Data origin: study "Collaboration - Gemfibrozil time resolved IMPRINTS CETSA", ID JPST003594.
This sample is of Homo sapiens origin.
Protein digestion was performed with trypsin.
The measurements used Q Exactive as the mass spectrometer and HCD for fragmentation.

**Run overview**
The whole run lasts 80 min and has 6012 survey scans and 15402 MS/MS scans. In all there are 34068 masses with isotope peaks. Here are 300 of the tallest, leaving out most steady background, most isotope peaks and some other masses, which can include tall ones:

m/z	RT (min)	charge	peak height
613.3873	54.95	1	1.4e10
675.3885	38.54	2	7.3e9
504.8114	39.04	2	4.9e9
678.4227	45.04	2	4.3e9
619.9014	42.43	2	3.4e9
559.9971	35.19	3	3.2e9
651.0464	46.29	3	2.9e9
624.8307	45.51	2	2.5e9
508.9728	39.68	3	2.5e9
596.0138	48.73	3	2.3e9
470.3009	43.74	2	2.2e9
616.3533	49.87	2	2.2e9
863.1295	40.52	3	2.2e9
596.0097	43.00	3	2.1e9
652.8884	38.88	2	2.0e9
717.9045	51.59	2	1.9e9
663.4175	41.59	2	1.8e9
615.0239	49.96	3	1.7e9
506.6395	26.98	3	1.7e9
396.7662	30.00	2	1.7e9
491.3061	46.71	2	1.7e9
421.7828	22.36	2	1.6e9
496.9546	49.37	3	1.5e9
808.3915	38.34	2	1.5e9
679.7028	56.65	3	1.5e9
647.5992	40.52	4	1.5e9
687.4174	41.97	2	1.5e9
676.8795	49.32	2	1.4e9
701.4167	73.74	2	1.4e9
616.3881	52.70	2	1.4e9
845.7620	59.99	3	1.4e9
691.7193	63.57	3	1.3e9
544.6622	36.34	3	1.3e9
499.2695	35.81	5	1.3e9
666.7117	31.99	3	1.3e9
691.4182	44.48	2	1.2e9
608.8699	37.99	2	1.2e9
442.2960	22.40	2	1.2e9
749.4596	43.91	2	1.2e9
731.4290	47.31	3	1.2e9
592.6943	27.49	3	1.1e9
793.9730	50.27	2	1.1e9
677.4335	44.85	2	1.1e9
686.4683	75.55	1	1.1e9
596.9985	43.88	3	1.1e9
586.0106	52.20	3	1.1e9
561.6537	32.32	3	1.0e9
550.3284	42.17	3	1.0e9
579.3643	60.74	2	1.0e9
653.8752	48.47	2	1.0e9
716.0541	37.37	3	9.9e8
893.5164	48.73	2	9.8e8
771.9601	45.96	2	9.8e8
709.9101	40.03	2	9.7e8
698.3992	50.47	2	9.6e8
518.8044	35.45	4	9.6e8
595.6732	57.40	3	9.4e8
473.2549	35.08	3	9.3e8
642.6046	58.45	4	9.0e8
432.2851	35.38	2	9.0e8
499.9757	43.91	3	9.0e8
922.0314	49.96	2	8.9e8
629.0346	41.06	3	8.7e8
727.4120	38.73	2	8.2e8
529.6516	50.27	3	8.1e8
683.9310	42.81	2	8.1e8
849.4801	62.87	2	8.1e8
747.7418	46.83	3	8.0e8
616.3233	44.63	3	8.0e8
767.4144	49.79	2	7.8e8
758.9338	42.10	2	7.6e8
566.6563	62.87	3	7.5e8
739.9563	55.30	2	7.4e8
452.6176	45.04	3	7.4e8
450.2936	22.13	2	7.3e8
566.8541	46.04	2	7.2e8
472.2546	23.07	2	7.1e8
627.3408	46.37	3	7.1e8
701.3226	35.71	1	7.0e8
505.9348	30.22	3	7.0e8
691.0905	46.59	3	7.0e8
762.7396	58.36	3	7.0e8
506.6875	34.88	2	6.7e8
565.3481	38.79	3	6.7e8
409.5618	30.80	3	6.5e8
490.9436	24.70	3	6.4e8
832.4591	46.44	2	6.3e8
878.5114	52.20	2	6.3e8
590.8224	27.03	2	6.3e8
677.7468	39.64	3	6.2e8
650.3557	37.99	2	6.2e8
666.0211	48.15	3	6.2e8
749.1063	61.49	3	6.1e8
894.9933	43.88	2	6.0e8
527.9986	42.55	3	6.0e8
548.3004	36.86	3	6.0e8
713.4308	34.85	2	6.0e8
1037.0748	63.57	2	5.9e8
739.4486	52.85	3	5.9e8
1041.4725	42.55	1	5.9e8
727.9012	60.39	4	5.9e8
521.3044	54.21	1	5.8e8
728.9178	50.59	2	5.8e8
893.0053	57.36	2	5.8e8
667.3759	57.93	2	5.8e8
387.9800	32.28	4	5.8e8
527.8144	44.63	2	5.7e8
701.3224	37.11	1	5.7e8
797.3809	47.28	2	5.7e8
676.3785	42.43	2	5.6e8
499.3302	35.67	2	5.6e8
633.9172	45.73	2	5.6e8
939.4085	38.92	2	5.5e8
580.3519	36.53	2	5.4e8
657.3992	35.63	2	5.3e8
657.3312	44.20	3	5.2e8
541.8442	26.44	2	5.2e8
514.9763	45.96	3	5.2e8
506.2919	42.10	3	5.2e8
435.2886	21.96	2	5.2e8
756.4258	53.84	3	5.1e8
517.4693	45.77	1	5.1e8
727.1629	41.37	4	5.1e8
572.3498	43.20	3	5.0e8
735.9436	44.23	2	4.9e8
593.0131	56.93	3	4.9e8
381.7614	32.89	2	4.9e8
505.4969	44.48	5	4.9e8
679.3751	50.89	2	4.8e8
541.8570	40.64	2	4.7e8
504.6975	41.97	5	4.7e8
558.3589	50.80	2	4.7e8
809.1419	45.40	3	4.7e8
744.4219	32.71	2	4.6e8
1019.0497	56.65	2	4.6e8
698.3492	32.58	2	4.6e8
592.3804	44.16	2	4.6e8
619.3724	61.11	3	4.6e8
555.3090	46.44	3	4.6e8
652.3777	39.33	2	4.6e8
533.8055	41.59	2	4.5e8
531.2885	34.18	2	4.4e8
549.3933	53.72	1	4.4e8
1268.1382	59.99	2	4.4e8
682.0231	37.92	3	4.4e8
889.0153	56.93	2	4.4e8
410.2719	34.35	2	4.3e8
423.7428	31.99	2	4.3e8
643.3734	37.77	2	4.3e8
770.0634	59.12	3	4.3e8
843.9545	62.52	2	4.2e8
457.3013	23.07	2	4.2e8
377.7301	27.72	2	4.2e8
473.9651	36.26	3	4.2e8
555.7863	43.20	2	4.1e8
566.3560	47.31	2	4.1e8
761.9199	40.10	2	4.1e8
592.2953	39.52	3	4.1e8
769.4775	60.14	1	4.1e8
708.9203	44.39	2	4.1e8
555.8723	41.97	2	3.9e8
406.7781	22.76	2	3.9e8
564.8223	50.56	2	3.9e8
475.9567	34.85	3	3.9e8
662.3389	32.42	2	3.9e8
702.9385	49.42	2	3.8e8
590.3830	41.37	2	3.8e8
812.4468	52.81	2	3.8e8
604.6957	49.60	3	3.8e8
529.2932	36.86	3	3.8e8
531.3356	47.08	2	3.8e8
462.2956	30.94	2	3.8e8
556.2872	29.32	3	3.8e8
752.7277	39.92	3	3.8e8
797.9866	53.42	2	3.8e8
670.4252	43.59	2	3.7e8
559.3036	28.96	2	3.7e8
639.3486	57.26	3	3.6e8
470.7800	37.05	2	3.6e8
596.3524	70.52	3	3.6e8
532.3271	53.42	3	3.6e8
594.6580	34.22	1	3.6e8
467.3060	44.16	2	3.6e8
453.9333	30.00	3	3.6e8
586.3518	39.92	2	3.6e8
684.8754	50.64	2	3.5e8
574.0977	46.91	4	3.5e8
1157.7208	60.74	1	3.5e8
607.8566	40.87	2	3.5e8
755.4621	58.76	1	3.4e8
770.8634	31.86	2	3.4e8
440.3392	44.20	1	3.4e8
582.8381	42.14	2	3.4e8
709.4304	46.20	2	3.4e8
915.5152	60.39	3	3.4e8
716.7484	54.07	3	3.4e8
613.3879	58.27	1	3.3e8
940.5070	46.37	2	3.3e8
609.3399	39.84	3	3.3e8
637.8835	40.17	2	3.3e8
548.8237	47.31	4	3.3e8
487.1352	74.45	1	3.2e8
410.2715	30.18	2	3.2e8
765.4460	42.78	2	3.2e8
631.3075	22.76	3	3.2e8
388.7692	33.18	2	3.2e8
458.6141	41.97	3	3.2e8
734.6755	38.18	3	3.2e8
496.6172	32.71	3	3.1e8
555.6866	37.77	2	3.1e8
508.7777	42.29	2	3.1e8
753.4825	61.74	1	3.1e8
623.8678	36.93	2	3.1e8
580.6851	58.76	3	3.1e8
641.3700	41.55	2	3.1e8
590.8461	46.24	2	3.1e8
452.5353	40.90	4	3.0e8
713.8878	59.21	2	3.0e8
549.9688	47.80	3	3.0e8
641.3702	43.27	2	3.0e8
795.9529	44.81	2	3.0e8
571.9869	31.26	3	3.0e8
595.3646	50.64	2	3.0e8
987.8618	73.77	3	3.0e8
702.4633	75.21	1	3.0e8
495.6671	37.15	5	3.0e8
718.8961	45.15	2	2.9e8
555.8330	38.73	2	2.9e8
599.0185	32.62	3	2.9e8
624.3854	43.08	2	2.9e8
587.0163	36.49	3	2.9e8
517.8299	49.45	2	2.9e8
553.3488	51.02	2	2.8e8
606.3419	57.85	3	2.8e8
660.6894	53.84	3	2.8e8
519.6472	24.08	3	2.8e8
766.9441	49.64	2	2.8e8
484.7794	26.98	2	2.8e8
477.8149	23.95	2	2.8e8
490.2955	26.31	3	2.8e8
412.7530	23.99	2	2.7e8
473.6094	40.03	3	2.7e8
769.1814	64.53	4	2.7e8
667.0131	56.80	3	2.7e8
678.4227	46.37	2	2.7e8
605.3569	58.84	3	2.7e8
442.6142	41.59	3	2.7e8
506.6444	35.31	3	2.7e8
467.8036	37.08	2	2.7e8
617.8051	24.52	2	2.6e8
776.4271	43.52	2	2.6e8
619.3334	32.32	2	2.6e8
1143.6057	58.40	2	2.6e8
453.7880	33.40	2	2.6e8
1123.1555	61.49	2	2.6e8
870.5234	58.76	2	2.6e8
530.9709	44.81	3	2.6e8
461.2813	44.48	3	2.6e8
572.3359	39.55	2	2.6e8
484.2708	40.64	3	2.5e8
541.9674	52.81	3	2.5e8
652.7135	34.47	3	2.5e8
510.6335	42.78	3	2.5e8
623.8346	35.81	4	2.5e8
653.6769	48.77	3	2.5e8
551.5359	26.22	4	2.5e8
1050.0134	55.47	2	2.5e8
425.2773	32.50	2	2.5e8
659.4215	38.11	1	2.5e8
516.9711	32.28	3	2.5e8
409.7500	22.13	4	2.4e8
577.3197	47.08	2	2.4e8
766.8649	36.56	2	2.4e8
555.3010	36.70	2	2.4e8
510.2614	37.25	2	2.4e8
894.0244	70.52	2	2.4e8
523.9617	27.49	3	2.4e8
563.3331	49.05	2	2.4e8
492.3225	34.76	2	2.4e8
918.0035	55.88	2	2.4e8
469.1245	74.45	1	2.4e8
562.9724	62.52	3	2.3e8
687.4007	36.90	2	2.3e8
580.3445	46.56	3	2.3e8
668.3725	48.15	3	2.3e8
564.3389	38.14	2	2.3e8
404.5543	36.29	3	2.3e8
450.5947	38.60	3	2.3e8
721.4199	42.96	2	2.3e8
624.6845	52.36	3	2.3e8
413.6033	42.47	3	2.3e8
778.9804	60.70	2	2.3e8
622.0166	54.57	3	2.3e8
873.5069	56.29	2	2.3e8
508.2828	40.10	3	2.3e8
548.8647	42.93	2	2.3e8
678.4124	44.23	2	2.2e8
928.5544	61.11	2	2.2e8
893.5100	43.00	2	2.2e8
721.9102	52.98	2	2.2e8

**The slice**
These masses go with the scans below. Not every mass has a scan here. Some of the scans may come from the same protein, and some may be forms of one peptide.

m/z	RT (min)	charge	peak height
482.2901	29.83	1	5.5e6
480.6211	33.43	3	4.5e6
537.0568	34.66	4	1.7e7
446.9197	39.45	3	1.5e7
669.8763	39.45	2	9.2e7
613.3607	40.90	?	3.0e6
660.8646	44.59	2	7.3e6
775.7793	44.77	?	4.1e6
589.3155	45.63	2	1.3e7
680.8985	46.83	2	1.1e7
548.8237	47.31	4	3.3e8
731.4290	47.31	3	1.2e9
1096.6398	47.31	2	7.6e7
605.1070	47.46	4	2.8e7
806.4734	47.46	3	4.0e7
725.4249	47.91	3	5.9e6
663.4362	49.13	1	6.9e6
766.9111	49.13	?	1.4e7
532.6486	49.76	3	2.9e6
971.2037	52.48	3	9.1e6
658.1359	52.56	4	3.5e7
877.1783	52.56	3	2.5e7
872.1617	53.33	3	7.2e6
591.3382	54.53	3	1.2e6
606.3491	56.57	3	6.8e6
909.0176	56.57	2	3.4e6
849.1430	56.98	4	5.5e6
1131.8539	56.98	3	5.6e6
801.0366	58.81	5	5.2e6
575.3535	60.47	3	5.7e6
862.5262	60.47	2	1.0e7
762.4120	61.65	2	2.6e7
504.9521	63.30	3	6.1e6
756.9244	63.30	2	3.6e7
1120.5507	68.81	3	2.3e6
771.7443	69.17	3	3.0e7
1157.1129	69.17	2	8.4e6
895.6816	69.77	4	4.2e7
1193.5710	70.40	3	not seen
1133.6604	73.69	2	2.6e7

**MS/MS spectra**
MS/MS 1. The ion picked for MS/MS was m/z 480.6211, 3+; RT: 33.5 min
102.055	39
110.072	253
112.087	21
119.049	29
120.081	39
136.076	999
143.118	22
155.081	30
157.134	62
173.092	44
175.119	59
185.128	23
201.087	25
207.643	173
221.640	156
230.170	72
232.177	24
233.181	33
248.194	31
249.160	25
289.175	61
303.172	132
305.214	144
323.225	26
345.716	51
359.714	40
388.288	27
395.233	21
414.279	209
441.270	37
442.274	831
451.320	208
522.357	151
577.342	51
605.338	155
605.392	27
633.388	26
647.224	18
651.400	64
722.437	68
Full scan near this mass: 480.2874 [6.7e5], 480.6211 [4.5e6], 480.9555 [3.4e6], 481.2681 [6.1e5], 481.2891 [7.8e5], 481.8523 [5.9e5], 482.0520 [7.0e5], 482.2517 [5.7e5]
Proposed sequence: [TMTpro]-HYLAEAK[TMTpro]
Certainty: 99%
Protein: Choline/ethanolamine kinase (CHKB, Q9Y259)
Ions assigned: 102.055 [imm. E] | 110.072 [imm. H] | 136.076 [imm. Y] | 157.134 [internal LA-CO] | 173.092 [internal AE-CO] | 185.128 [internal LA] | 201.087 [internal AE] | 221.640 [b1^2] | 303.172 [b2^2] | 305.214 [tag ion] | 359.714 [b3^2] | 395.233 [b4^2] | 414.279 [a1] | 442.274 [b1] | 451.320 [y1] | 522.357 [y2] | 577.342 [a2] | 605.338 [b2] | 633.388 [y3-H2O] | 651.400 [y3] | 722.437 [y4]

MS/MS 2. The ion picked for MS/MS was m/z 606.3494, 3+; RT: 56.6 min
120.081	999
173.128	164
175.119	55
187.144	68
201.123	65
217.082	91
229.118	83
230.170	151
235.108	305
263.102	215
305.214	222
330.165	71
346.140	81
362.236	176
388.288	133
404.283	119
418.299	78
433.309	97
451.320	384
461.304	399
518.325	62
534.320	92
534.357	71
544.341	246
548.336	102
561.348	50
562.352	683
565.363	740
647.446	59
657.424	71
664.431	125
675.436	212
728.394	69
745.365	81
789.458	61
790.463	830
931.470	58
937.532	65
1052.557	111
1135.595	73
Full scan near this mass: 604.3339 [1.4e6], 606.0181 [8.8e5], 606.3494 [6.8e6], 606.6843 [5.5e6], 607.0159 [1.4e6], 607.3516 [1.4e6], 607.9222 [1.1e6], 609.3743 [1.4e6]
Proposed sequence: [TMTpro]-GVTIDFDTVNK[TMTpro]
Certainty: 99%
Protein: Glycine--tRNA ligase (GARS1, P41250)
Ions assigned: 120.081 [imm. F] | 173.128 [internal VT-CO] | 201.123 [internal VT] | 217.082 [internal DT] | 229.118 [internal ID] | 235.108 [internal DF-CO] | 263.102 [internal DF] | 305.214 [tag ion] | 330.165 [internal TID] | 362.236 [b1] | 433.309 [a2] | 451.320 [y1] | 461.304 [b2] | 534.357 [a3] | 544.341 [b3-H2O] | 548.336 [y2-NH3] | 562.352 [b3] | 565.363 [y2] | 647.446 [a4] | 657.424 [b4-H2O] | 664.431 [y3] | 675.436 [b4] | 790.463 [b5] | 937.532 [b6] | 1052.557 [b7] | 1135.595 [b8-H2O]

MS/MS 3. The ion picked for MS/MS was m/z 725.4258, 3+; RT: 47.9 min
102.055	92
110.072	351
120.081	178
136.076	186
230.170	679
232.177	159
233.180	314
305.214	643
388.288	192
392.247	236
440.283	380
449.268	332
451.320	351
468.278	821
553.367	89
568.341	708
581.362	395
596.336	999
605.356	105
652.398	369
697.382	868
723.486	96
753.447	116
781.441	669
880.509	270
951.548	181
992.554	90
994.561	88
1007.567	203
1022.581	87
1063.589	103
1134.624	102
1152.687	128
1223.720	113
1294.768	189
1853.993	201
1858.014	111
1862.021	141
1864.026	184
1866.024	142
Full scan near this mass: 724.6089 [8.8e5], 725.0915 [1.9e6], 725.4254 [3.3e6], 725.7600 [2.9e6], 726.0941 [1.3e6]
Proposed sequence: [TMTpro]-YLAEVAAGD[Dehydrated]DK[TMTpro]K[TMTpro]
Certainty: 45%
Runners-up: [TMTpro]-YLAEVAAGDD[Dehydrated]K[TMTpro]K[TMTpro], 45%
Protein: 14-3-3 protein zeta/delta (YWHAZ, P63104)
Ions assigned, taking the likeliest candidate: 102.055 [imm. E] | 136.076 [imm. Y] | 305.214 [tag ion] | 440.283 [a1] | 451.320 [y1] | 468.278 [b1] | 553.367 [a2] | 581.362 [b2] | 652.398 [b3] | 753.447 [a4] | 781.441 [b4] | 880.509 [b5] | 951.548 [b6] | 1022.581 [b7] | 1152.687 [y5] | 1223.720 [y6] | 1294.768 [y7]

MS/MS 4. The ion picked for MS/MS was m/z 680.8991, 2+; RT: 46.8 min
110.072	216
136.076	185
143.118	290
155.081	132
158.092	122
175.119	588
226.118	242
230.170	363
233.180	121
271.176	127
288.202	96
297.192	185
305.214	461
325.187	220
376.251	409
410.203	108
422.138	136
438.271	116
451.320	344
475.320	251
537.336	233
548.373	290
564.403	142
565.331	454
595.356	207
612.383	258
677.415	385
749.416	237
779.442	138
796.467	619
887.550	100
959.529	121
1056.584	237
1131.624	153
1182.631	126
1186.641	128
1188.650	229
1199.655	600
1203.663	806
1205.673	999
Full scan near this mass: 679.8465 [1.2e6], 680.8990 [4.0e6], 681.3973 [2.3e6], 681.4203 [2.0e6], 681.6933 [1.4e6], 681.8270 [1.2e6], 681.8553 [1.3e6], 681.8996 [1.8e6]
Proposed sequence: [TMTpro]-PYPSPGAVLR
Certainty: 99%
Protein: Polyglutamine-binding protein 1 (PQBP1, O60828)
Ions assigned: 136.076 [imm. Y] | 158.092 [y1-NH3] | 175.119 [y1] | 226.118 [internal PGA] | 271.176 [y2-NH3] | 288.202 [y2] | 305.214 [tag ion] | 325.187 [internal PGAV] | 410.203 [internal PSPGA] | 438.271 [internal PGAVL] | 537.336 [a2] | 565.331 [b2] | 595.356 [y6-NH3] | 612.383 [y6] | 749.416 [b4] | 779.442 [y8-NH3] | 796.467 [y8] | 959.529 [y9]

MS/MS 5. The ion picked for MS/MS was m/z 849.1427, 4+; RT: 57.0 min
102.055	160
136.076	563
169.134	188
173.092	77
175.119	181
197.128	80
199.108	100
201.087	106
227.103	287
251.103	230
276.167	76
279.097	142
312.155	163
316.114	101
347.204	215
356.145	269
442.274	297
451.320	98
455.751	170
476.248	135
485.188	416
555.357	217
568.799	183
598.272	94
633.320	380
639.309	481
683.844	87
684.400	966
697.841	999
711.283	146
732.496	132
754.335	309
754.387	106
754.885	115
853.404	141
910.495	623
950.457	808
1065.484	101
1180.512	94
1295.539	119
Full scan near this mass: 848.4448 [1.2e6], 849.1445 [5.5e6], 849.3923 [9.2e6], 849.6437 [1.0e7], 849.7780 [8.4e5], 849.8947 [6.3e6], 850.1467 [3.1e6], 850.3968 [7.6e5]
Proposed sequence: [TMTpro]-HLEPEPEEEIIAEDYDDDPVDYEATR
Certainty: 99%
Protein: Polyglutamine-binding protein 1 (PQBP1, O60828)
Ions assigned: 102.055 [imm. E] | 136.076 [imm. Y] | 169.134 [internal PV-CO] | 173.092 [internal AT] | 175.119 [y1] | 197.128 [internal PV] | 199.108 [internal EP-CO] | 201.087 [internal AE] | 227.103 [internal EP] | 251.103 [internal DY-CO] | 276.167 [y2] | 279.097 [internal DY] | 312.155 [internal DPV] | 316.114 [internal AED] | 347.204 [y3] | 356.145 [internal EPE] | 442.274 [b1] | 455.751 [b5^2] | 476.248 [y4] | 485.188 [internal EPEE] | 555.357 [b2] | 568.799 [b7^2] | 598.272 [internal PEEEI] | 633.320 [b8^2] | 639.309 [y5] | 684.400 [b3] | 697.841 [b9^2] | 711.283 [internal PEPEEE] | 754.335 [y6] | 754.387 [b10^2] | 754.885 [b10^2 M+1] | 853.404 [y7] | 910.495 [b5] | 950.457 [y8] | 1065.484 [y9] | 1180.512 [y10] | 1295.539 [y11]

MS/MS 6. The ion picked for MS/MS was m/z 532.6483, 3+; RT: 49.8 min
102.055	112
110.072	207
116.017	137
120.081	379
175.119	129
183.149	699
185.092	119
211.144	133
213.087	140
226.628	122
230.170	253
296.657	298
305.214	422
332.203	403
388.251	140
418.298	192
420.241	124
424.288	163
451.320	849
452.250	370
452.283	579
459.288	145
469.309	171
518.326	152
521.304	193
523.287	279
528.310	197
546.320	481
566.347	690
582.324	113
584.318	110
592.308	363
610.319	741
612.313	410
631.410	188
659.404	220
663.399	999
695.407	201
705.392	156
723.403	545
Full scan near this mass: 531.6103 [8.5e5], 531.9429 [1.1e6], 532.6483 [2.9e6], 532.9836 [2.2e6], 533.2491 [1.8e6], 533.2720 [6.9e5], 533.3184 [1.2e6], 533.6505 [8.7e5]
Proposed sequence: [TMTpro]-M[Oxidation]ASIPLPDK[TMTpro]
Certainty: 99%
Protein: Purine nucleoside phosphorylase (PNP, P00491)
Ions assigned: 183.149 [internal IP-CO] | 185.092 [internal PD-CO] | 211.144 [internal IP] | 213.087 [internal PD] | 305.214 [tag ion] | 332.203 [y3^2] | 451.320 [y1] | 452.250 [b1] | 459.288 [b2-CH4SO] | 523.287 [b2] | 546.320 [b3-CH4SO] | 566.347 [y2] | 582.324 [a3] | 592.308 [b3-H2O] | 610.319 [b3] | 659.404 [b4-CH4SO] | 663.399 [y3] | 695.407 [a4] | 705.392 [b4-H2O] | 723.403 [b4]

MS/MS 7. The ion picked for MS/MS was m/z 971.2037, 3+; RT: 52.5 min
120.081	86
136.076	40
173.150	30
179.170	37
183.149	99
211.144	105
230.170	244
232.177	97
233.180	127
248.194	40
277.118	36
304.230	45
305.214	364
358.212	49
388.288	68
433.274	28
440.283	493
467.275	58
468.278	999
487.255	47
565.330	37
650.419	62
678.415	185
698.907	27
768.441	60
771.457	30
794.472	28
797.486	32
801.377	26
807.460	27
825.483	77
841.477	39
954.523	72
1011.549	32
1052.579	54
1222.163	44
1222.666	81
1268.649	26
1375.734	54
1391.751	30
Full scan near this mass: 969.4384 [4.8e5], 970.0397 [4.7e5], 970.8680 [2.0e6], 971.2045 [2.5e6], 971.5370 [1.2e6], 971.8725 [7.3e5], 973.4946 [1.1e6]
Proposed sequence: [TMTpro]-YPLFEGQETGK[TMTpro]K[TMTpro]ETIEE with an M+1 precursor
Certainty: 99%
Protein: Glycine--tRNA ligase (GARS1, P41250)
Ions assigned: 120.081 [imm. F] | 136.076 [imm. Y] | 183.149 [internal PL-CO] | 211.144 [internal PL] | 277.118 [internal FE] | 305.214 [tag ion] | 358.212 [internal PLF] | 440.283 [a1] | 468.278 [b1] | 487.255 [internal PLFE] | 565.330 [b2] | 650.419 [a3] | 678.415 [b3] | 771.457 [y8^2] | 797.486 [a4] | 825.483 [b4] | 954.523 [b5] | 1011.549 [b6] | 1052.579 [y6] | 1222.163 [y16^2] | 1222.666 [y16^2 M+1] | 1268.649 [b8]

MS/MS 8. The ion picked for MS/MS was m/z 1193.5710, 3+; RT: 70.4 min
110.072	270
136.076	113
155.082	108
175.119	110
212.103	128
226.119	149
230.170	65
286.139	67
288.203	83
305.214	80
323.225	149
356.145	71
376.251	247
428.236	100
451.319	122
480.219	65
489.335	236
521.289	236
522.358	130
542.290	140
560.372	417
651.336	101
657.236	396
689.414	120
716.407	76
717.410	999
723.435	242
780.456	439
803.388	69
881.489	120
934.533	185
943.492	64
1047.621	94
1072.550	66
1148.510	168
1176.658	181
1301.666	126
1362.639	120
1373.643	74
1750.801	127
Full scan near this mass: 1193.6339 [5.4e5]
Proposed sequence: [TMTpro]-TDPVPEEGEDVAATISATETLSEEEQEELR
Certainty: 90%
Protein: Tumor protein D52 (TPD52, P55327)
Ions assigned: 175.119 [y1] | 286.139 [internal DVA] | 288.203 [y2] | 305.214 [tag ion] | 356.145 [internal PEE] | 521.289 [b2] | 657.236 [internal PEEGED] | 689.414 [a4] | 717.410 [b4] | 803.388 [y6] | 1072.550 [b7] | 1148.510 [y9] | 1362.639 [y11] | 1373.643 [b10] | 1750.801 [y15]

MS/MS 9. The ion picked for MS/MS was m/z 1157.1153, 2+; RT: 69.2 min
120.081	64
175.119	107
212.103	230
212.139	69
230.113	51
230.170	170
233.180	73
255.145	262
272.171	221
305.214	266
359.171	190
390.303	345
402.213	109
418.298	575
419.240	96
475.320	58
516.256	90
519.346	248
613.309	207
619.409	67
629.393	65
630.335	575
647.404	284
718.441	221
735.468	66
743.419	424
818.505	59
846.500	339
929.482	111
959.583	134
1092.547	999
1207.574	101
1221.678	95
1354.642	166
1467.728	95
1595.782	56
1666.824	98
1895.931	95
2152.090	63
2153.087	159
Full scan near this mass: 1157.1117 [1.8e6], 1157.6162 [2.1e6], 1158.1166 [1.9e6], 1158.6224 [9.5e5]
Proposed sequence: [TMTpro]-LTQAQIFDYGEIPNFPR
Certainty: 99%
Protein: Purine nucleoside phosphorylase (PNP, P00491)
Ions assigned: 120.081 [imm. F] | 175.119 [y1] | 212.103 [internal PN] | 230.113 [internal TQ] | 255.145 [y2-NH3] | 272.171 [y2] | 305.214 [tag ion] | 359.171 [internal PNF] | 390.303 [a1] | 402.213 [y3-NH3] | 418.298 [b1] | 419.240 [y3] | 516.256 [y4-NH3] | 519.346 [b2] | 613.309 [y5-NH3] | 619.409 [a3] | 629.393 [b3-H2O] | 630.335 [y5] | 647.404 [b3] | 718.441 [b4] | 743.419 [y6] | 818.505 [a5] | 846.500 [b5] | 929.482 [y8] | 959.583 [b6] | 1092.547 [y9] | 1207.574 [y10] | 1221.678 [b8] | 1354.642 [y11] | 1467.728 [y12] | 1595.782 [y13] | 1666.824 [y14] | 1895.931 [y16]

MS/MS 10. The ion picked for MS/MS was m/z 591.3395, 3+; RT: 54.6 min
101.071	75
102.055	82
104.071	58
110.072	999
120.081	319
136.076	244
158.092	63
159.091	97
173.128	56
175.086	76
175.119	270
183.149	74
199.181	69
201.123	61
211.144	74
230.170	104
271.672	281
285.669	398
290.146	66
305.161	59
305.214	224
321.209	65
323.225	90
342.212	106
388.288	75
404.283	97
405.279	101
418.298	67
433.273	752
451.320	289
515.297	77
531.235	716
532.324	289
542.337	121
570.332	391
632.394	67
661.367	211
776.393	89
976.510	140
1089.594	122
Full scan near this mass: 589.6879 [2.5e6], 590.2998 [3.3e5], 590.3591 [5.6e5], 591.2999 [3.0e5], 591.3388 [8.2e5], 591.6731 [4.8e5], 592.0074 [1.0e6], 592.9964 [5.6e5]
Proposed sequence: [TMTpro]-QHLLSIDEPLFR
Certainty: 99%
Protein: E3 ubiquitin-protein ligase RNF213 (RNF213, Q63HN8)
Ions assigned: 101.071 [imm. Q] | 102.055 [imm. E] | 110.072 [imm. H] | 120.081 [imm. F] | 158.092 [y1-NH3] | 173.128 [internal LS-CO] | 175.119 [y1] | 183.149 [internal PL-CO] | 201.123 [internal LS] | 211.144 [internal PL] | 285.669 [b2^2] | 305.161 [y2-NH3] | 305.214 [tag ion] | 342.212 [b3^2] | 405.279 [a1] | 433.273 [b1] | 515.297 [y4-NH3] | 532.324 [y4] | 542.337 [a2] | 570.332 [b2] | 661.367 [y5] | 776.393 [y6] | 976.510 [y8] | 1089.594 [y9]

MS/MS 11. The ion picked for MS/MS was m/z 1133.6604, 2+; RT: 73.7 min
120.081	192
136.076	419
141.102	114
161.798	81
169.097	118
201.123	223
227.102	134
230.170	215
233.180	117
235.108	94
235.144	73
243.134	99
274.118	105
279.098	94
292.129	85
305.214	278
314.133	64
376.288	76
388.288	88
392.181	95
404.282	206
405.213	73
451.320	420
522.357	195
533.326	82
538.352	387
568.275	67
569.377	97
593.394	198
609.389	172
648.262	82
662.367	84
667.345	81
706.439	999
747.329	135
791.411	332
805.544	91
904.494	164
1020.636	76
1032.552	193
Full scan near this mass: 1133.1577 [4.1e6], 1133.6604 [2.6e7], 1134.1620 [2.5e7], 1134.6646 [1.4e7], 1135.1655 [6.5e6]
Proposed sequence: [TMTpro]-VEEEIQTLSQVLAAK[TMTpro]
Certainty: 99%
Protein: Tumor protein D52 (TPD52, P55327)
Ions assigned: 305.214 [tag ion] | 376.288 [a1] | 404.282 [b1] | 451.320 [y1] | 522.357 [y2] | 533.326 [b2] | 593.394 [y3] | 662.367 [b3] | 791.411 [b4] | 805.544 [y5] | 904.494 [b5] | 1020.636 [y7] | 1032.552 [b6]

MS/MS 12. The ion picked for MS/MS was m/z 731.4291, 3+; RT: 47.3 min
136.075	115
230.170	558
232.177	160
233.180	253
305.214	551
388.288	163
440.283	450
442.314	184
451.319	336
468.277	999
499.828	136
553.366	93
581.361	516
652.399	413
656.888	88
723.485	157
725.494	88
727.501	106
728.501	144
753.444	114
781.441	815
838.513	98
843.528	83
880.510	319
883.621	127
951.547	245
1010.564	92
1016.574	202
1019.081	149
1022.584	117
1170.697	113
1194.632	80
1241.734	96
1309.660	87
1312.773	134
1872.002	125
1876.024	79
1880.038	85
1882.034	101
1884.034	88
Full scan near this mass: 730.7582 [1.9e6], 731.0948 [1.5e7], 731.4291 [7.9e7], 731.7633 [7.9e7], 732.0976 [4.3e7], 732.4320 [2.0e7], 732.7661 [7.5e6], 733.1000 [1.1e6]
Proposed sequence: [TMTpro]-YLAEVAAGDDK[TMTpro]K[TMTpro]
Certainty: 99%
Protein: 14-3-3 protein zeta/delta (YWHAZ, P63104)
Ions assigned: 136.075 [imm. Y] | 305.214 [tag ion] | 440.283 [a1] | 442.314 [y2^2] | 451.319 [y1] | 468.277 [b1] | 499.828 [y3^2] | 553.366 [a2] | 581.361 [b2] | 652.399 [b3] | 656.888 [y7^2] | 753.444 [a4] | 781.441 [b4] | 880.510 [b5] | 883.621 [y2] | 951.547 [b6] | 1022.584 [b7] | 1170.697 [y5] | 1194.632 [b9] | 1241.734 [y6] | 1309.660 [b10] | 1312.773 [y7]

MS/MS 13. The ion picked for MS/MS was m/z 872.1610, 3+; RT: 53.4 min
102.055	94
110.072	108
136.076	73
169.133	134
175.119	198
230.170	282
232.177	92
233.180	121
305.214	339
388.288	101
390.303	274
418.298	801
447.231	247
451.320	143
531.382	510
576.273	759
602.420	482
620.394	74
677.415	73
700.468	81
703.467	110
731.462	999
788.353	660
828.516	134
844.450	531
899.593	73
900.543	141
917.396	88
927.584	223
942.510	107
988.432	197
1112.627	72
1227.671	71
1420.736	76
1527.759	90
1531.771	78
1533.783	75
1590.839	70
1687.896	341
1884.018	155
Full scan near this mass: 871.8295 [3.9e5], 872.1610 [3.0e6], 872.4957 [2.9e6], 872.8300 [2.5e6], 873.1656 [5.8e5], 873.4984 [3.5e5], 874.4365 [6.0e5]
Proposed sequence: [TMTpro]-LLAEPVPGIK[TMTpro]AEPDESNAR
Certainty: 99%
Protein: Ubiquitin-conjugating enzyme E2 N (UBE2N, P61088) (or a close relative)
Ions assigned: 102.055 [imm. E] | 175.119 [y1] | 305.214 [tag ion] | 390.303 [a1] | 418.298 [b1] | 447.231 [y4] | 531.382 [b2] | 576.273 [y5] | 602.420 [b3] | 700.468 [internal PGIK[TMTpro]] | 703.467 [a4] | 731.462 [b4] | 788.353 [y7] | 828.516 [b5] | 844.450 [y13^2] | 899.593 [a6] | 900.543 [internal PGIK[TMTpro]AE] | 917.396 [y8] | 927.584 [b6] | 942.510 [y15^2] | 988.432 [y9] | 1420.736 [y10] | 1590.839 [y12] | 1687.896 [y13] | 1884.018 [y15]

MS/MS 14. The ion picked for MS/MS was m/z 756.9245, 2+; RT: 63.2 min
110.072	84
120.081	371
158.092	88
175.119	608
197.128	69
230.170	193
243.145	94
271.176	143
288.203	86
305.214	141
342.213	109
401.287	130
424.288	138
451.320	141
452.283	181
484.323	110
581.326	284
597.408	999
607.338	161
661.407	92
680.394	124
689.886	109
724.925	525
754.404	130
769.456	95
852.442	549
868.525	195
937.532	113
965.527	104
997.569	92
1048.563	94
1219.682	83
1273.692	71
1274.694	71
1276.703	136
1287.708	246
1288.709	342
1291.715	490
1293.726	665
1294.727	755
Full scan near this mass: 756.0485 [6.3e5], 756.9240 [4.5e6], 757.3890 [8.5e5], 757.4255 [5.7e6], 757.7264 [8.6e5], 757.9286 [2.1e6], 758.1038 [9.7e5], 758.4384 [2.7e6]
Proposed sequence: [TMTpro]-FEVGDIM[Oxidation]LIR
Certainty: 99%
Protein: Purine nucleoside phosphorylase (PNP, P00491)
Ions assigned: 120.081 [imm. F] | 158.092 [y1-NH3] | 175.119 [y1] | 271.176 [y2-NH3] | 288.203 [y2] | 305.214 [tag ion] | 401.287 [y3] | 424.288 [a1] | 452.283 [b1] | 484.323 [y4-CH4SO] | 581.326 [b2] | 597.408 [y5-CH4SO] | 661.407 [y5] | 680.394 [b3] | 724.925 [parent-CH4SO^2] | 769.456 [y7-CH4SO] | 852.442 [b5] | 868.525 [y8-CH4SO] | 937.532 [a6] | 965.527 [b6] | 997.569 [y9-CH4SO] | 1048.563 [b7-CH4SO]

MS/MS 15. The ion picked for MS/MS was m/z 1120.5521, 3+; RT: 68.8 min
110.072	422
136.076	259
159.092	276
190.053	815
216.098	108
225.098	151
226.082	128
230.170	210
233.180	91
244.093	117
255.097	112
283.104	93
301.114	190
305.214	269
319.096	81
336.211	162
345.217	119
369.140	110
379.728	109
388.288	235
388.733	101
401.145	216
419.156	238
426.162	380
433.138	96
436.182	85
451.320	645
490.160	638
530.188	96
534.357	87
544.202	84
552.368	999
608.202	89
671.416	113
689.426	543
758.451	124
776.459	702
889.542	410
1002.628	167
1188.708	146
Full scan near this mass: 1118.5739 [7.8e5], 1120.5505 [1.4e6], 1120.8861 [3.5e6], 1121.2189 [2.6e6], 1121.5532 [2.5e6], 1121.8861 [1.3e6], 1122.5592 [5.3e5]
Proposed sequence: [Acetyl]-M[Oxidation]ENGYTYEDYK[TMTpro]NTAEWLLSHTK[TMTpro]
Certainty: 99%
Protein: Purine nucleoside phosphorylase (PNP, P00491)
Ions assigned: 110.072 [imm. H] | 136.076 [imm. Y] | 159.092 [imm. W] | 190.053 [b1] | 216.098 [internal NT] | 225.098 [internal SH] | 226.082 [internal EN-H2O] | 244.093 [internal EN] | 255.097 [b2-CH4SO] | 283.104 [internal ENG-H2O] | 301.114 [internal ENG] | 305.214 [tag ion] | 319.096 [b2] | 336.211 [y3-H2O^2] | 345.217 [y3^2] | 369.140 [b3-CH4SO] | 379.728 [y4-H2O^2] | 388.733 [y4^2] | 426.162 [b4-CH4SO] | 433.138 [b3] | 436.182 [internal NGYT] | 451.320 [y1] | 490.160 [b4] | 534.357 [y2-H2O] | 552.368 [y2] | 671.416 [y3-H2O] | 689.426 [y3] | 758.451 [y4-H2O] | 776.459 [y4] | 889.542 [y5] | 1002.628 [y6] | 1188.708 [y7]

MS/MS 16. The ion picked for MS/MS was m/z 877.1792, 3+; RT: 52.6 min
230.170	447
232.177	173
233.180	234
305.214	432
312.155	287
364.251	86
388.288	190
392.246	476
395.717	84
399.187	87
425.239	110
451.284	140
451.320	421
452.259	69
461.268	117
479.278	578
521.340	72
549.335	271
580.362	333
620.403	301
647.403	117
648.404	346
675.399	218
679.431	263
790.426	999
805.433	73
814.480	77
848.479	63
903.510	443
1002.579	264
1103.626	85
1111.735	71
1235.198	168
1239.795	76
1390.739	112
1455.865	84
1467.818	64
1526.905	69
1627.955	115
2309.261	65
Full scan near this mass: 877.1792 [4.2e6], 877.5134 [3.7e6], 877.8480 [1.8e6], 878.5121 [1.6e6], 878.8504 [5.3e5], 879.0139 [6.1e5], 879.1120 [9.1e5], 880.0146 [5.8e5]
Proposed sequence: [TMTpro]-SSPVDLVTATDQK[TMTpro]VEK[TMTpro]
Certainty: 99%
Protein: Inositol monophosphatase 1 (IMPA1, P29218)
Ions assigned: 305.214 [tag ion] | 312.155 [internal PVD] | 364.251 [a1] | 392.246 [b1] | 399.187 [internal SPVD] | 425.239 [internal PVDL] | 451.284 [a2] | 451.320 [y1] | 461.268 [b2-H2O] | 479.278 [b2] | 580.362 [y2] | 620.403 [y5^2] | 647.403 [a4] | 675.399 [b4] | 679.431 [y3] | 790.426 [b5] | 814.480 [y9^2] | 903.510 [b6] | 1002.579 [b7] | 1103.626 [b8] | 1111.735 [y4] | 1239.795 [y5] | 1390.739 [b11] | 1455.865 [y7] | 1526.905 [y8] | 1627.955 [y9]

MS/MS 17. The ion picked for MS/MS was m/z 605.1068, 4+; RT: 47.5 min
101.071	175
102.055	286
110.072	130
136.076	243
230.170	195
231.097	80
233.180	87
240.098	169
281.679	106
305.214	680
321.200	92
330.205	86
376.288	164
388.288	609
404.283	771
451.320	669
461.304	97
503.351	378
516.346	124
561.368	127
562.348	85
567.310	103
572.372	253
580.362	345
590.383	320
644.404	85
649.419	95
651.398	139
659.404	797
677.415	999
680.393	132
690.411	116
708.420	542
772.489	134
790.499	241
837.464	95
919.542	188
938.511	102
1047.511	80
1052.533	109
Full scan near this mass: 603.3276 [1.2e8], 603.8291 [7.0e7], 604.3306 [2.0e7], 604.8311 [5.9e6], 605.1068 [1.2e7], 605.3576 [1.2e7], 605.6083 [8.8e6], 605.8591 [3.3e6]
Proposed sequence: [TMTpro]-VVSSIEQK[TMTpro]TEGAEK[TMTpro]
Certainty: 99%
Protein: 14-3-3 protein zeta/delta (YWHAZ, P63104)
Ions assigned: 101.071 [imm. Q] | 102.055 [imm. E] | 231.097 [internal TE] | 281.679 [y2-H2O^2] | 305.214 [tag ion] | 376.288 [a1] | 404.283 [b1] | 451.320 [y1] | 503.351 [b2] | 561.368 [internal QK[TMTpro]] | 562.348 [y2-H2O] | 572.372 [b3-H2O] | 580.362 [y2] | 590.383 [b3] | 649.419 [a4] | 651.398 [y3] | 659.404 [b4-H2O] | 677.415 [b4] | 690.411 [y4-H2O] | 708.420 [y4] | 772.489 [b5-H2O] | 790.499 [b5] | 837.464 [y5] | 919.542 [b6] | 938.511 [y6]

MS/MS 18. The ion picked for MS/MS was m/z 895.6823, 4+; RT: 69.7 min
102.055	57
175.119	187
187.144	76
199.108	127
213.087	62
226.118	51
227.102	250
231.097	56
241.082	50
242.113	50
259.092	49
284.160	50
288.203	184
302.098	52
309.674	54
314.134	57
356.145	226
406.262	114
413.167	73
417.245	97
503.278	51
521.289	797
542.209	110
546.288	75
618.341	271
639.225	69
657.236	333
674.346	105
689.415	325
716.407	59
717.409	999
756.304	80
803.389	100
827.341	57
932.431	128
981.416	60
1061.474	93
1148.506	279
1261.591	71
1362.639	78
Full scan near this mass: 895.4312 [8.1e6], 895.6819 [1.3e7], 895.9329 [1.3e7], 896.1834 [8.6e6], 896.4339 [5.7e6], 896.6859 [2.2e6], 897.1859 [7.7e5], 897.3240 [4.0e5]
Proposed sequence: [TMTpro]-TDPVPEEGEDVAATISATETLSEEEQEELR with an M+1 precursor
Certainty: 99%
Protein: Tumor protein D52 (TPD52, P55327)
Ions assigned: 102.055 [imm. E] | 175.119 [y1] | 199.108 [internal PE-CO] | 213.087 [internal DP] | 227.102 [internal PE] | 231.097 [internal TE] | 241.082 [internal EE-H2O] | 259.092 [internal EE] | 288.203 [y2] | 302.098 [internal GED] | 356.145 [internal PEE] | 406.262 [b1] | 413.167 [internal PEEG] | 417.245 [y3] | 503.278 [b2-H2O] | 521.289 [b2] | 542.209 [internal PEEGE] | 546.288 [y4] | 618.341 [b3] | 657.236 [internal PEEGED] | 674.346 [y5] | 689.415 [a4] | 717.409 [b4] | 803.389 [y6] | 932.431 [y7] | 1061.474 [y8] | 1148.506 [y9] | 1261.591 [y10] | 1362.639 [y11]

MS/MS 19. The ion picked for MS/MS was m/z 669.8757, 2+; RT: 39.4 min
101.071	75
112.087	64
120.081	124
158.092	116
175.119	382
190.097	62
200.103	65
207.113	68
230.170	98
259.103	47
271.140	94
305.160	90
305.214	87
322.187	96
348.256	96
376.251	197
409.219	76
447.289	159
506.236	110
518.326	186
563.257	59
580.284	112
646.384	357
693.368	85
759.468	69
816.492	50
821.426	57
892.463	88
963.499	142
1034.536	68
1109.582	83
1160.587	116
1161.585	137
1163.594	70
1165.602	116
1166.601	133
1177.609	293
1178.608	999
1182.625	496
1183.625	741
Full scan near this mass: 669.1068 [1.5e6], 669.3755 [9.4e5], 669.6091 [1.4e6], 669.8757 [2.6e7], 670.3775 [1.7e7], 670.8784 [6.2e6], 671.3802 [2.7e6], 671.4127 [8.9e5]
Proposed sequence: [TMTpro]-AAAQIGNSFR
Certainty: 99%
Protein: Glycine--tRNA ligase (GARS1, P41250)
Ions assigned: 101.071 [imm. Q] | 112.087 [imm. R-NH3] | 120.081 [imm. F] | 158.092 [y1-NH3] | 175.119 [y1] | 200.103 [internal AQ] | 259.103 [internal GNS] | 271.140 [internal AAQ] | 305.160 [y2-NH3] | 305.214 [tag ion] | 322.187 [y2] | 348.256 [a1] | 376.251 [b1] | 409.219 [y3] | 447.289 [b2] | 506.236 [y4-NH3] | 518.326 [b3] | 563.257 [y5-NH3] | 580.284 [y5] | 646.384 [b4] | 693.368 [y6] | 759.468 [b5] | 816.492 [b6] | 821.426 [y7] | 892.463 [y8] | 963.499 [y9]

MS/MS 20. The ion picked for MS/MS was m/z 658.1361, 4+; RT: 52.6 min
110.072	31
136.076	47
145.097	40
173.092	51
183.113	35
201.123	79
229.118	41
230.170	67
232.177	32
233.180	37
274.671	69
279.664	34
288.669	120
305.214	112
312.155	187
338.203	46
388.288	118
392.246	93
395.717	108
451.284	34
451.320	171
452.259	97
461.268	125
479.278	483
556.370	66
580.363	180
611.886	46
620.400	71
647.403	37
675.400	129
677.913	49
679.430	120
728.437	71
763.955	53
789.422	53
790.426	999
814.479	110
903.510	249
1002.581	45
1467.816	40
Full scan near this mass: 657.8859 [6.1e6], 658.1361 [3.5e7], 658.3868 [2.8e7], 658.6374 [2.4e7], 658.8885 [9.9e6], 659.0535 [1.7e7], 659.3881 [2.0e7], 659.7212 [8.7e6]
The same neutral mass as scan 16, in a different charge state and at about the same time. The peaks in common include that scan's b5, b6, b7, y1, y2, y3, y5^2 and y9^2.
Proposed sequence: [TMTpro]-SSPVDLVTATDQK[TMTpro]VEK[TMTpro]
Certainty: 99%
Protein: Inositol monophosphatase 1 (IMPA1, P29218)
Ions assigned: 145.097 [internal TA-CO] | 173.092 [internal TA] | 183.113 [internal VT-H2O] | 201.123 [internal VT] | 229.118 [internal DL] | 305.214 [tag ion] | 312.155 [internal PVD] | 392.246 [b1] | 451.284 [a2] | 451.320 [y1] | 461.268 [b2-H2O] | 479.278 [b2] | 556.370 [y4^2] | 580.363 [y2] | 611.886 [y5-NH3^2] | 620.400 [y5^2] | 647.403 [a4] | 675.400 [b4] | 677.913 [y6^2] | 679.430 [y3] | 728.437 [y7^2] | 763.955 [y8^2] | 790.426 [b5] | 814.479 [y9^2] | 903.510 [b6] | 1002.581 [b7]

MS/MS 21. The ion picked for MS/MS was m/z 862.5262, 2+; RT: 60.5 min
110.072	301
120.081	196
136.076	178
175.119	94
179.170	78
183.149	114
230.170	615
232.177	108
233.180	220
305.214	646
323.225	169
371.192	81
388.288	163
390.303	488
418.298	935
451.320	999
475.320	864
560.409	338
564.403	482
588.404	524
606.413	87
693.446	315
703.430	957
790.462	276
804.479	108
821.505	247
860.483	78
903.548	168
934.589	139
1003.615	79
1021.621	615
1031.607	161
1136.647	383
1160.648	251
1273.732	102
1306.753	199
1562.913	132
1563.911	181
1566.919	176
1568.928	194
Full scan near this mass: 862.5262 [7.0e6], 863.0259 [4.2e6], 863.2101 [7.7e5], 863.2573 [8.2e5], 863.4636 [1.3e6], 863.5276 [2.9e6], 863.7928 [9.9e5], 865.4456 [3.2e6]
Proposed sequence: [TMTpro]-LGIN[Deamidated]SLQELK[TMTpro]
Certainty: 99%
Protein: Tumor protein D52 (TPD52, P55327)
Ions assigned: 305.214 [tag ion] | 371.192 [internal LQE] | 390.303 [a1] | 418.298 [b1] | 451.320 [y1] | 475.320 [b2] | 560.409 [a3] | 564.403 [y2] | 588.404 [b3] | 693.446 [y3] | 703.430 [b4] | 790.462 [b5] | 804.479 [y4-NH3] | 821.505 [y4] | 903.548 [b6] | 934.589 [y5] | 1003.615 [y6-H2O] | 1021.621 [y6] | 1031.607 [b7] | 1136.647 [y7] | 1160.648 [b8] | 1273.732 [b9] | 1306.753 [y9]

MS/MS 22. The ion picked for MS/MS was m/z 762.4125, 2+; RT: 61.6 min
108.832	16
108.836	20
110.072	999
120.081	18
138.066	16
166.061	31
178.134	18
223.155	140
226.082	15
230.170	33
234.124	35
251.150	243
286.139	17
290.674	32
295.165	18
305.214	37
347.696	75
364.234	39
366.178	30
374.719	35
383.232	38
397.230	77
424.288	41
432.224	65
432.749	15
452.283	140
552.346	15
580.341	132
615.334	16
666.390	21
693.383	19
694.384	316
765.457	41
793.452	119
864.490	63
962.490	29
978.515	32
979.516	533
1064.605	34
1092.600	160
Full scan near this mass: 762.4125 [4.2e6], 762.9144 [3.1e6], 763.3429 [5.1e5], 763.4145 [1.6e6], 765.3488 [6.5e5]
Proposed sequence: [TMTpro]-FQNVADLHLY
Certainty: 99%
Protein: Glycine--tRNA ligase (GARS1, P41250)
Ions assigned: 110.072 [imm. H] | 120.081 [imm. F] | 223.155 [internal LH-CO] | 251.150 [internal LH] | 286.139 [internal VAD] | 295.165 [y2] | 305.214 [tag ion] | 364.234 [internal LHL] | 366.178 [internal DLH] | 424.288 [a1] | 432.224 [y3] | 452.283 [b1] | 552.346 [a2] | 580.341 [b2] | 615.334 [b8^2] | 666.390 [a3] | 694.384 [b3] | 765.457 [a4] | 793.452 [b4] | 864.490 [b5] | 962.490 [b6-NH3] | 979.516 [b6] | 1064.605 [a7] | 1092.600 [b7]

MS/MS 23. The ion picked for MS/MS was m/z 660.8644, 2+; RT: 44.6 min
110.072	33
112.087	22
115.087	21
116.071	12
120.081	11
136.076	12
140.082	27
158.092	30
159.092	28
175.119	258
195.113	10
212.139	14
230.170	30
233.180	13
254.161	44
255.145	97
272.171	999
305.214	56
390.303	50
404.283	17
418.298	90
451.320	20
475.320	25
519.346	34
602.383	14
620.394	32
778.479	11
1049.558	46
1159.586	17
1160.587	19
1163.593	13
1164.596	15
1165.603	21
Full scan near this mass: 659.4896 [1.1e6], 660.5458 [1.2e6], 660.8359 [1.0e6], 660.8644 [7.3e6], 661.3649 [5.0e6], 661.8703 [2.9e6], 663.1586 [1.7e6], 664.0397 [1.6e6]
Proposed sequence: [TMTpro]-ITTWQDPR
Certainty: 99%
Protein: WW domain-containing transcription regulator protein 1 (WWTR1, Q9GZV5)
Ions assigned: 112.087 [imm. R-NH3] | 158.092 [y1-NH3] | 159.092 [imm. W] | 175.119 [y1] | 254.161 [y2-H2O] | 255.145 [y2-NH3] | 272.171 [y2] | 305.214 [tag ion] | 390.303 [a1] | 418.298 [b1] | 519.346 [b2] | 602.383 [b3-H2O] | 620.394 [b3] | 1049.558 [b6]

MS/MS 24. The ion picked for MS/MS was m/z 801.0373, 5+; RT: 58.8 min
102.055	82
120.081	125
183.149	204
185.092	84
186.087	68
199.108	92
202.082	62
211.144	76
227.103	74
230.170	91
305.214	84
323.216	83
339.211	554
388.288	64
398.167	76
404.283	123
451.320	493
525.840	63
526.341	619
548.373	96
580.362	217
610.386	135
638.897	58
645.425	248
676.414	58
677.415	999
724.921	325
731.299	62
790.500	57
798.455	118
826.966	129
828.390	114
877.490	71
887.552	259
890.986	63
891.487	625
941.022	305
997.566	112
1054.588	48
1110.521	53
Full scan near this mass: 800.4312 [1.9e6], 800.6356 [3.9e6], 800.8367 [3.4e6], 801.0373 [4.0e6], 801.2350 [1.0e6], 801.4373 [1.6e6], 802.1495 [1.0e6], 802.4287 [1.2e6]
Proposed sequence: [TMTpro]-VGGTK[TMTpro]PAGGDFGEVLNSAANASATTTEPLPEK[TMTpro] with an M+2 precursor
Certainty: 98%
Protein: Tumor protein D52 (TPD52, P55327)
Ions assigned: 102.055 [imm. E] | 120.081 [imm. F] | 183.149 [internal PL-CO] | 186.087 [internal AN] | 199.108 [internal EP-CO] | 202.082 [internal NS] | 211.144 [internal PL] | 227.103 [internal EP] | 305.214 [tag ion] | 339.211 [y3^2] | 398.167 [internal PAGGD] | 404.283 [b1] | 451.320 [y1] | 526.341 [b5^2] | 580.362 [y2] | 610.386 [b7^2] | 638.897 [b8^2] | 677.415 [y3] | 724.921 [b10^2] | 790.500 [y4] | 798.455 [b11^2] | 826.966 [b12^2] | 887.552 [y5] | 891.487 [b13^2] | 941.022 [b14^2] | 997.566 [b15^2] | 1054.588 [b16^2]

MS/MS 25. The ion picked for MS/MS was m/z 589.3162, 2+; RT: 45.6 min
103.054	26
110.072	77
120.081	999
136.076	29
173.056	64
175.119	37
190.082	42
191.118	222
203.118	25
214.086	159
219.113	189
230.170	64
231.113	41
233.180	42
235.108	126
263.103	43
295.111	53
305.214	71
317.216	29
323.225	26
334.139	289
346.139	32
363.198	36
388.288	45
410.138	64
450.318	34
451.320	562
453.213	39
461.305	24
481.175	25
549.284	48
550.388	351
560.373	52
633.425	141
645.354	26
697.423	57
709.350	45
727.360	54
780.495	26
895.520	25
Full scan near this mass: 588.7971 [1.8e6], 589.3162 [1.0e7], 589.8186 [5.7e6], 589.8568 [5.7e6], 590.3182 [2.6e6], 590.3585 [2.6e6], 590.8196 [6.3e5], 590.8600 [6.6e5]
Proposed sequence: FADFM[Oxidation]VK[TMTpro]
Certainty: 98%
Protein: Glycine--tRNA ligase (GARS1, P41250)
Ions assigned: 120.081 [imm. F] | 191.118 [a2] | 219.113 [b2] | 235.108 [internal DF-CO] | 263.103 [internal DF] | 295.111 [internal FM[Oxidation]] | 305.214 [tag ion] | 334.139 [b3] | 410.138 [internal DFM[Oxidation]] | 451.320 [y1] | 481.175 [internal ADFM[Oxidation]] | 550.388 [y2] | 633.425 [y3-CH4SO] | 697.423 [y3] | 780.495 [y4-CH4SO] | 895.520 [y5-CH4SO]

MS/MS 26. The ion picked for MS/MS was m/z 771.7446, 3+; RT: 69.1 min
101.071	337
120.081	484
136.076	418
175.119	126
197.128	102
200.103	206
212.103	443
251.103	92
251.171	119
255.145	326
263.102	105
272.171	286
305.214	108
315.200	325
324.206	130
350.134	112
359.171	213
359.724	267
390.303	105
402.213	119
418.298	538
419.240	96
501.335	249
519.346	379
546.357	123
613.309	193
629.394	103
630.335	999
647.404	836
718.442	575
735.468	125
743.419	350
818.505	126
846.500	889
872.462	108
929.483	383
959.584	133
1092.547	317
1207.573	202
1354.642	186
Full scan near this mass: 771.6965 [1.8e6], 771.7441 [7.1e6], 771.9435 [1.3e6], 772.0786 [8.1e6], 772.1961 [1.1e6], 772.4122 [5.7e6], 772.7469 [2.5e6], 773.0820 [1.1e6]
Same neutral mass as scan 9, at another charge and at about the same time. Recurring here: that scan's y2, y3, y5, y6, y8, y9, y10 and y11.
Proposed sequence: [TMTpro]-LTQAQIFDYGEIPNFPR
Certainty: 99%
Protein: Purine nucleoside phosphorylase (PNP, P00491)
Ions assigned: 101.071 [imm. Q] | 120.081 [imm. F] | 136.076 [imm. Y] | 175.119 [y1] | 200.103 [internal QA] | 212.103 [internal PN] | 255.145 [y2-NH3] | 263.102 [internal FD] | 272.171 [y2] | 305.214 [tag ion] | 350.134 [internal YGE] | 359.171 [internal PNF] | 390.303 [a1] | 402.213 [y3-NH3] | 418.298 [b1] | 419.240 [y3] | 501.335 [b2-H2O] | 519.346 [b2] | 613.309 [y5-NH3] | 629.394 [b3-H2O] | 630.335 [y5] | 647.404 [b3] | 718.442 [b4] | 743.419 [y6] | 818.505 [a5] | 846.500 [b5] | 872.462 [y7] | 929.483 [y8] | 959.584 [b6] | 1092.547 [y9] | 1207.573 [y10] | 1354.642 [y11]

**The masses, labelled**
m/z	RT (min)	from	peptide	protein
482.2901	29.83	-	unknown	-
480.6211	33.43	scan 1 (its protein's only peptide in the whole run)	[TMTpro]-HYLAEAK[TMTpro]	CHKB (rests on one peptide)
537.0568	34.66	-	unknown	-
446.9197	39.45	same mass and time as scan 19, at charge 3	[TMTpro]-AAAQIGNSFR	GARS1
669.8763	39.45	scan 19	[TMTpro]-AAAQIGNSFR	GARS1
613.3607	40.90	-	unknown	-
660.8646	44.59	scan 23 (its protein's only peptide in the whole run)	[TMTpro]-ITTWQDPR	WWTR1 (rests on one peptide)
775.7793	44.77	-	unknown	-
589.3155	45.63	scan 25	FADFM[Oxidation]VK[TMTpro]	GARS1
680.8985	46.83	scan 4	[TMTpro]-PYPSPGAVLR	PQBP1
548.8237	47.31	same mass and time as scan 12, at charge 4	[TMTpro]-YLAEVAAGDDK[TMTpro]K[TMTpro]	YWHAZ
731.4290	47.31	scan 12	[TMTpro]-YLAEVAAGDDK[TMTpro]K[TMTpro]	YWHAZ
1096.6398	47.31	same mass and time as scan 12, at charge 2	[TMTpro]-YLAEVAAGDDK[TMTpro]K[TMTpro]	YWHAZ
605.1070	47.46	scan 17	[TMTpro]-VVSSIEQK[TMTpro]TEGAEK[TMTpro]	YWHAZ
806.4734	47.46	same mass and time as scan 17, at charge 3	[TMTpro]-VVSSIEQK[TMTpro]TEGAEK[TMTpro]	YWHAZ
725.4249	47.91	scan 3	[TMTpro]-YLAEVAAGD[Dehydrated]DK[TMTpro]K[TMTpro] (site uncertain)	YWHAZ
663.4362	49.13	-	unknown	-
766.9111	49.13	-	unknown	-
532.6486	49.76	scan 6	[TMTpro]-M[Oxidation]ASIPLPDK[TMTpro]	PNP
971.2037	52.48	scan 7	[TMTpro]-YPLFEGQETGK[TMTpro]K[TMTpro]ETIEE with an M+1 precursor	GARS1
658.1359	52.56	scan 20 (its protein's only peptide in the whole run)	[TMTpro]-SSPVDLVTATDQK[TMTpro]VEK[TMTpro]	IMPA1 (rests on one peptide)
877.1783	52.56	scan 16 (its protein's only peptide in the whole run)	[TMTpro]-SSPVDLVTATDQK[TMTpro]VEK[TMTpro]	IMPA1 (rests on one peptide)
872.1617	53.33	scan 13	[TMTpro]-LLAEPVPGIK[TMTpro]AEPDESNAR	UBE2N (or a close relative)
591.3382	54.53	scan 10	[TMTpro]-QHLLSIDEPLFR	RNF213
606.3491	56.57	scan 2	[TMTpro]-GVTIDFDTVNK[TMTpro]	GARS1
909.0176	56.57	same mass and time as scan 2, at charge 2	[TMTpro]-GVTIDFDTVNK[TMTpro]	GARS1
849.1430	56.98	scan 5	[TMTpro]-HLEPEPEEEIIAEDYDDDPVDYEATR	PQBP1
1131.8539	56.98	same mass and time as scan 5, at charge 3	[TMTpro]-HLEPEPEEEIIAEDYDDDPVDYEATR	PQBP1
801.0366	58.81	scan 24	[TMTpro]-VGGTK[TMTpro]PAGGDFGEVLNSAANASATTTEPLPEK[TMTpro] with an M+2 precursor	TPD52
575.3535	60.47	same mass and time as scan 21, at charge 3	[TMTpro]-LGIN[Deamidated]SLQELK[TMTpro]	TPD52
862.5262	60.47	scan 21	[TMTpro]-LGIN[Deamidated]SLQELK[TMTpro]	TPD52
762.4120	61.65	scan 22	[TMTpro]-FQNVADLHLY	GARS1
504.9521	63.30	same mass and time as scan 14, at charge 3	[TMTpro]-FEVGDIM[Oxidation]LIR	PNP
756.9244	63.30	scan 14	[TMTpro]-FEVGDIM[Oxidation]LIR	PNP
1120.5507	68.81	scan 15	[Acetyl]-M[Oxidation]ENGYTYEDYK[TMTpro]NTAEWLLSHTK[TMTpro]	PNP
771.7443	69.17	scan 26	[TMTpro]-LTQAQIFDYGEIPNFPR	PNP
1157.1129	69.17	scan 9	[TMTpro]-LTQAQIFDYGEIPNFPR	PNP
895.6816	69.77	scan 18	[TMTpro]-TDPVPEEGEDVAATISATETLSEEEQEELR with an M+1 precursor	TPD52
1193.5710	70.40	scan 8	[TMTpro]-TDPVPEEGEDVAATISATETLSEEEQEELR	TPD52
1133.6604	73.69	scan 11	[TMTpro]-VEEEIQTLSQVLAAK[TMTpro]	TPD52

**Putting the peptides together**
- Scans 2, 7, 19, 22 and 25: 5 peptides of Glycine--tRNA ligase (GARS1, P41250). These scans cover residues 198-204, 322-331, 365-374, 669-679 and 723-739 of its 739 residues.
- Scans 3, 12 and 17: 2 peptides of 14-3-3 protein zeta/delta (YWHAZ, P63104). These scans cover residues 61-74 and 128-139 of its 245 residues.
- Scans 4 and 5: 2 peptides of Polyglutamine-binding protein 1 (PQBP1, O60828). These scans cover residues 19-44 and 244-253 of its 265 residues.
- Scans 6, 9, 14, 15 and 26: 4 peptides of Purine nucleoside phosphorylase (PNP, P00491). These scans cover residues 1-22, 42-58, 124-133 and 279-287 of its 289 residues.
- Scans 8, 11, 18, 21 and 24: 4 peptides of Tumor protein D52 (TPD52, P55327). These scans cover residues 51-80, 86-100, 111-120 and 188-219 of its 224 residues.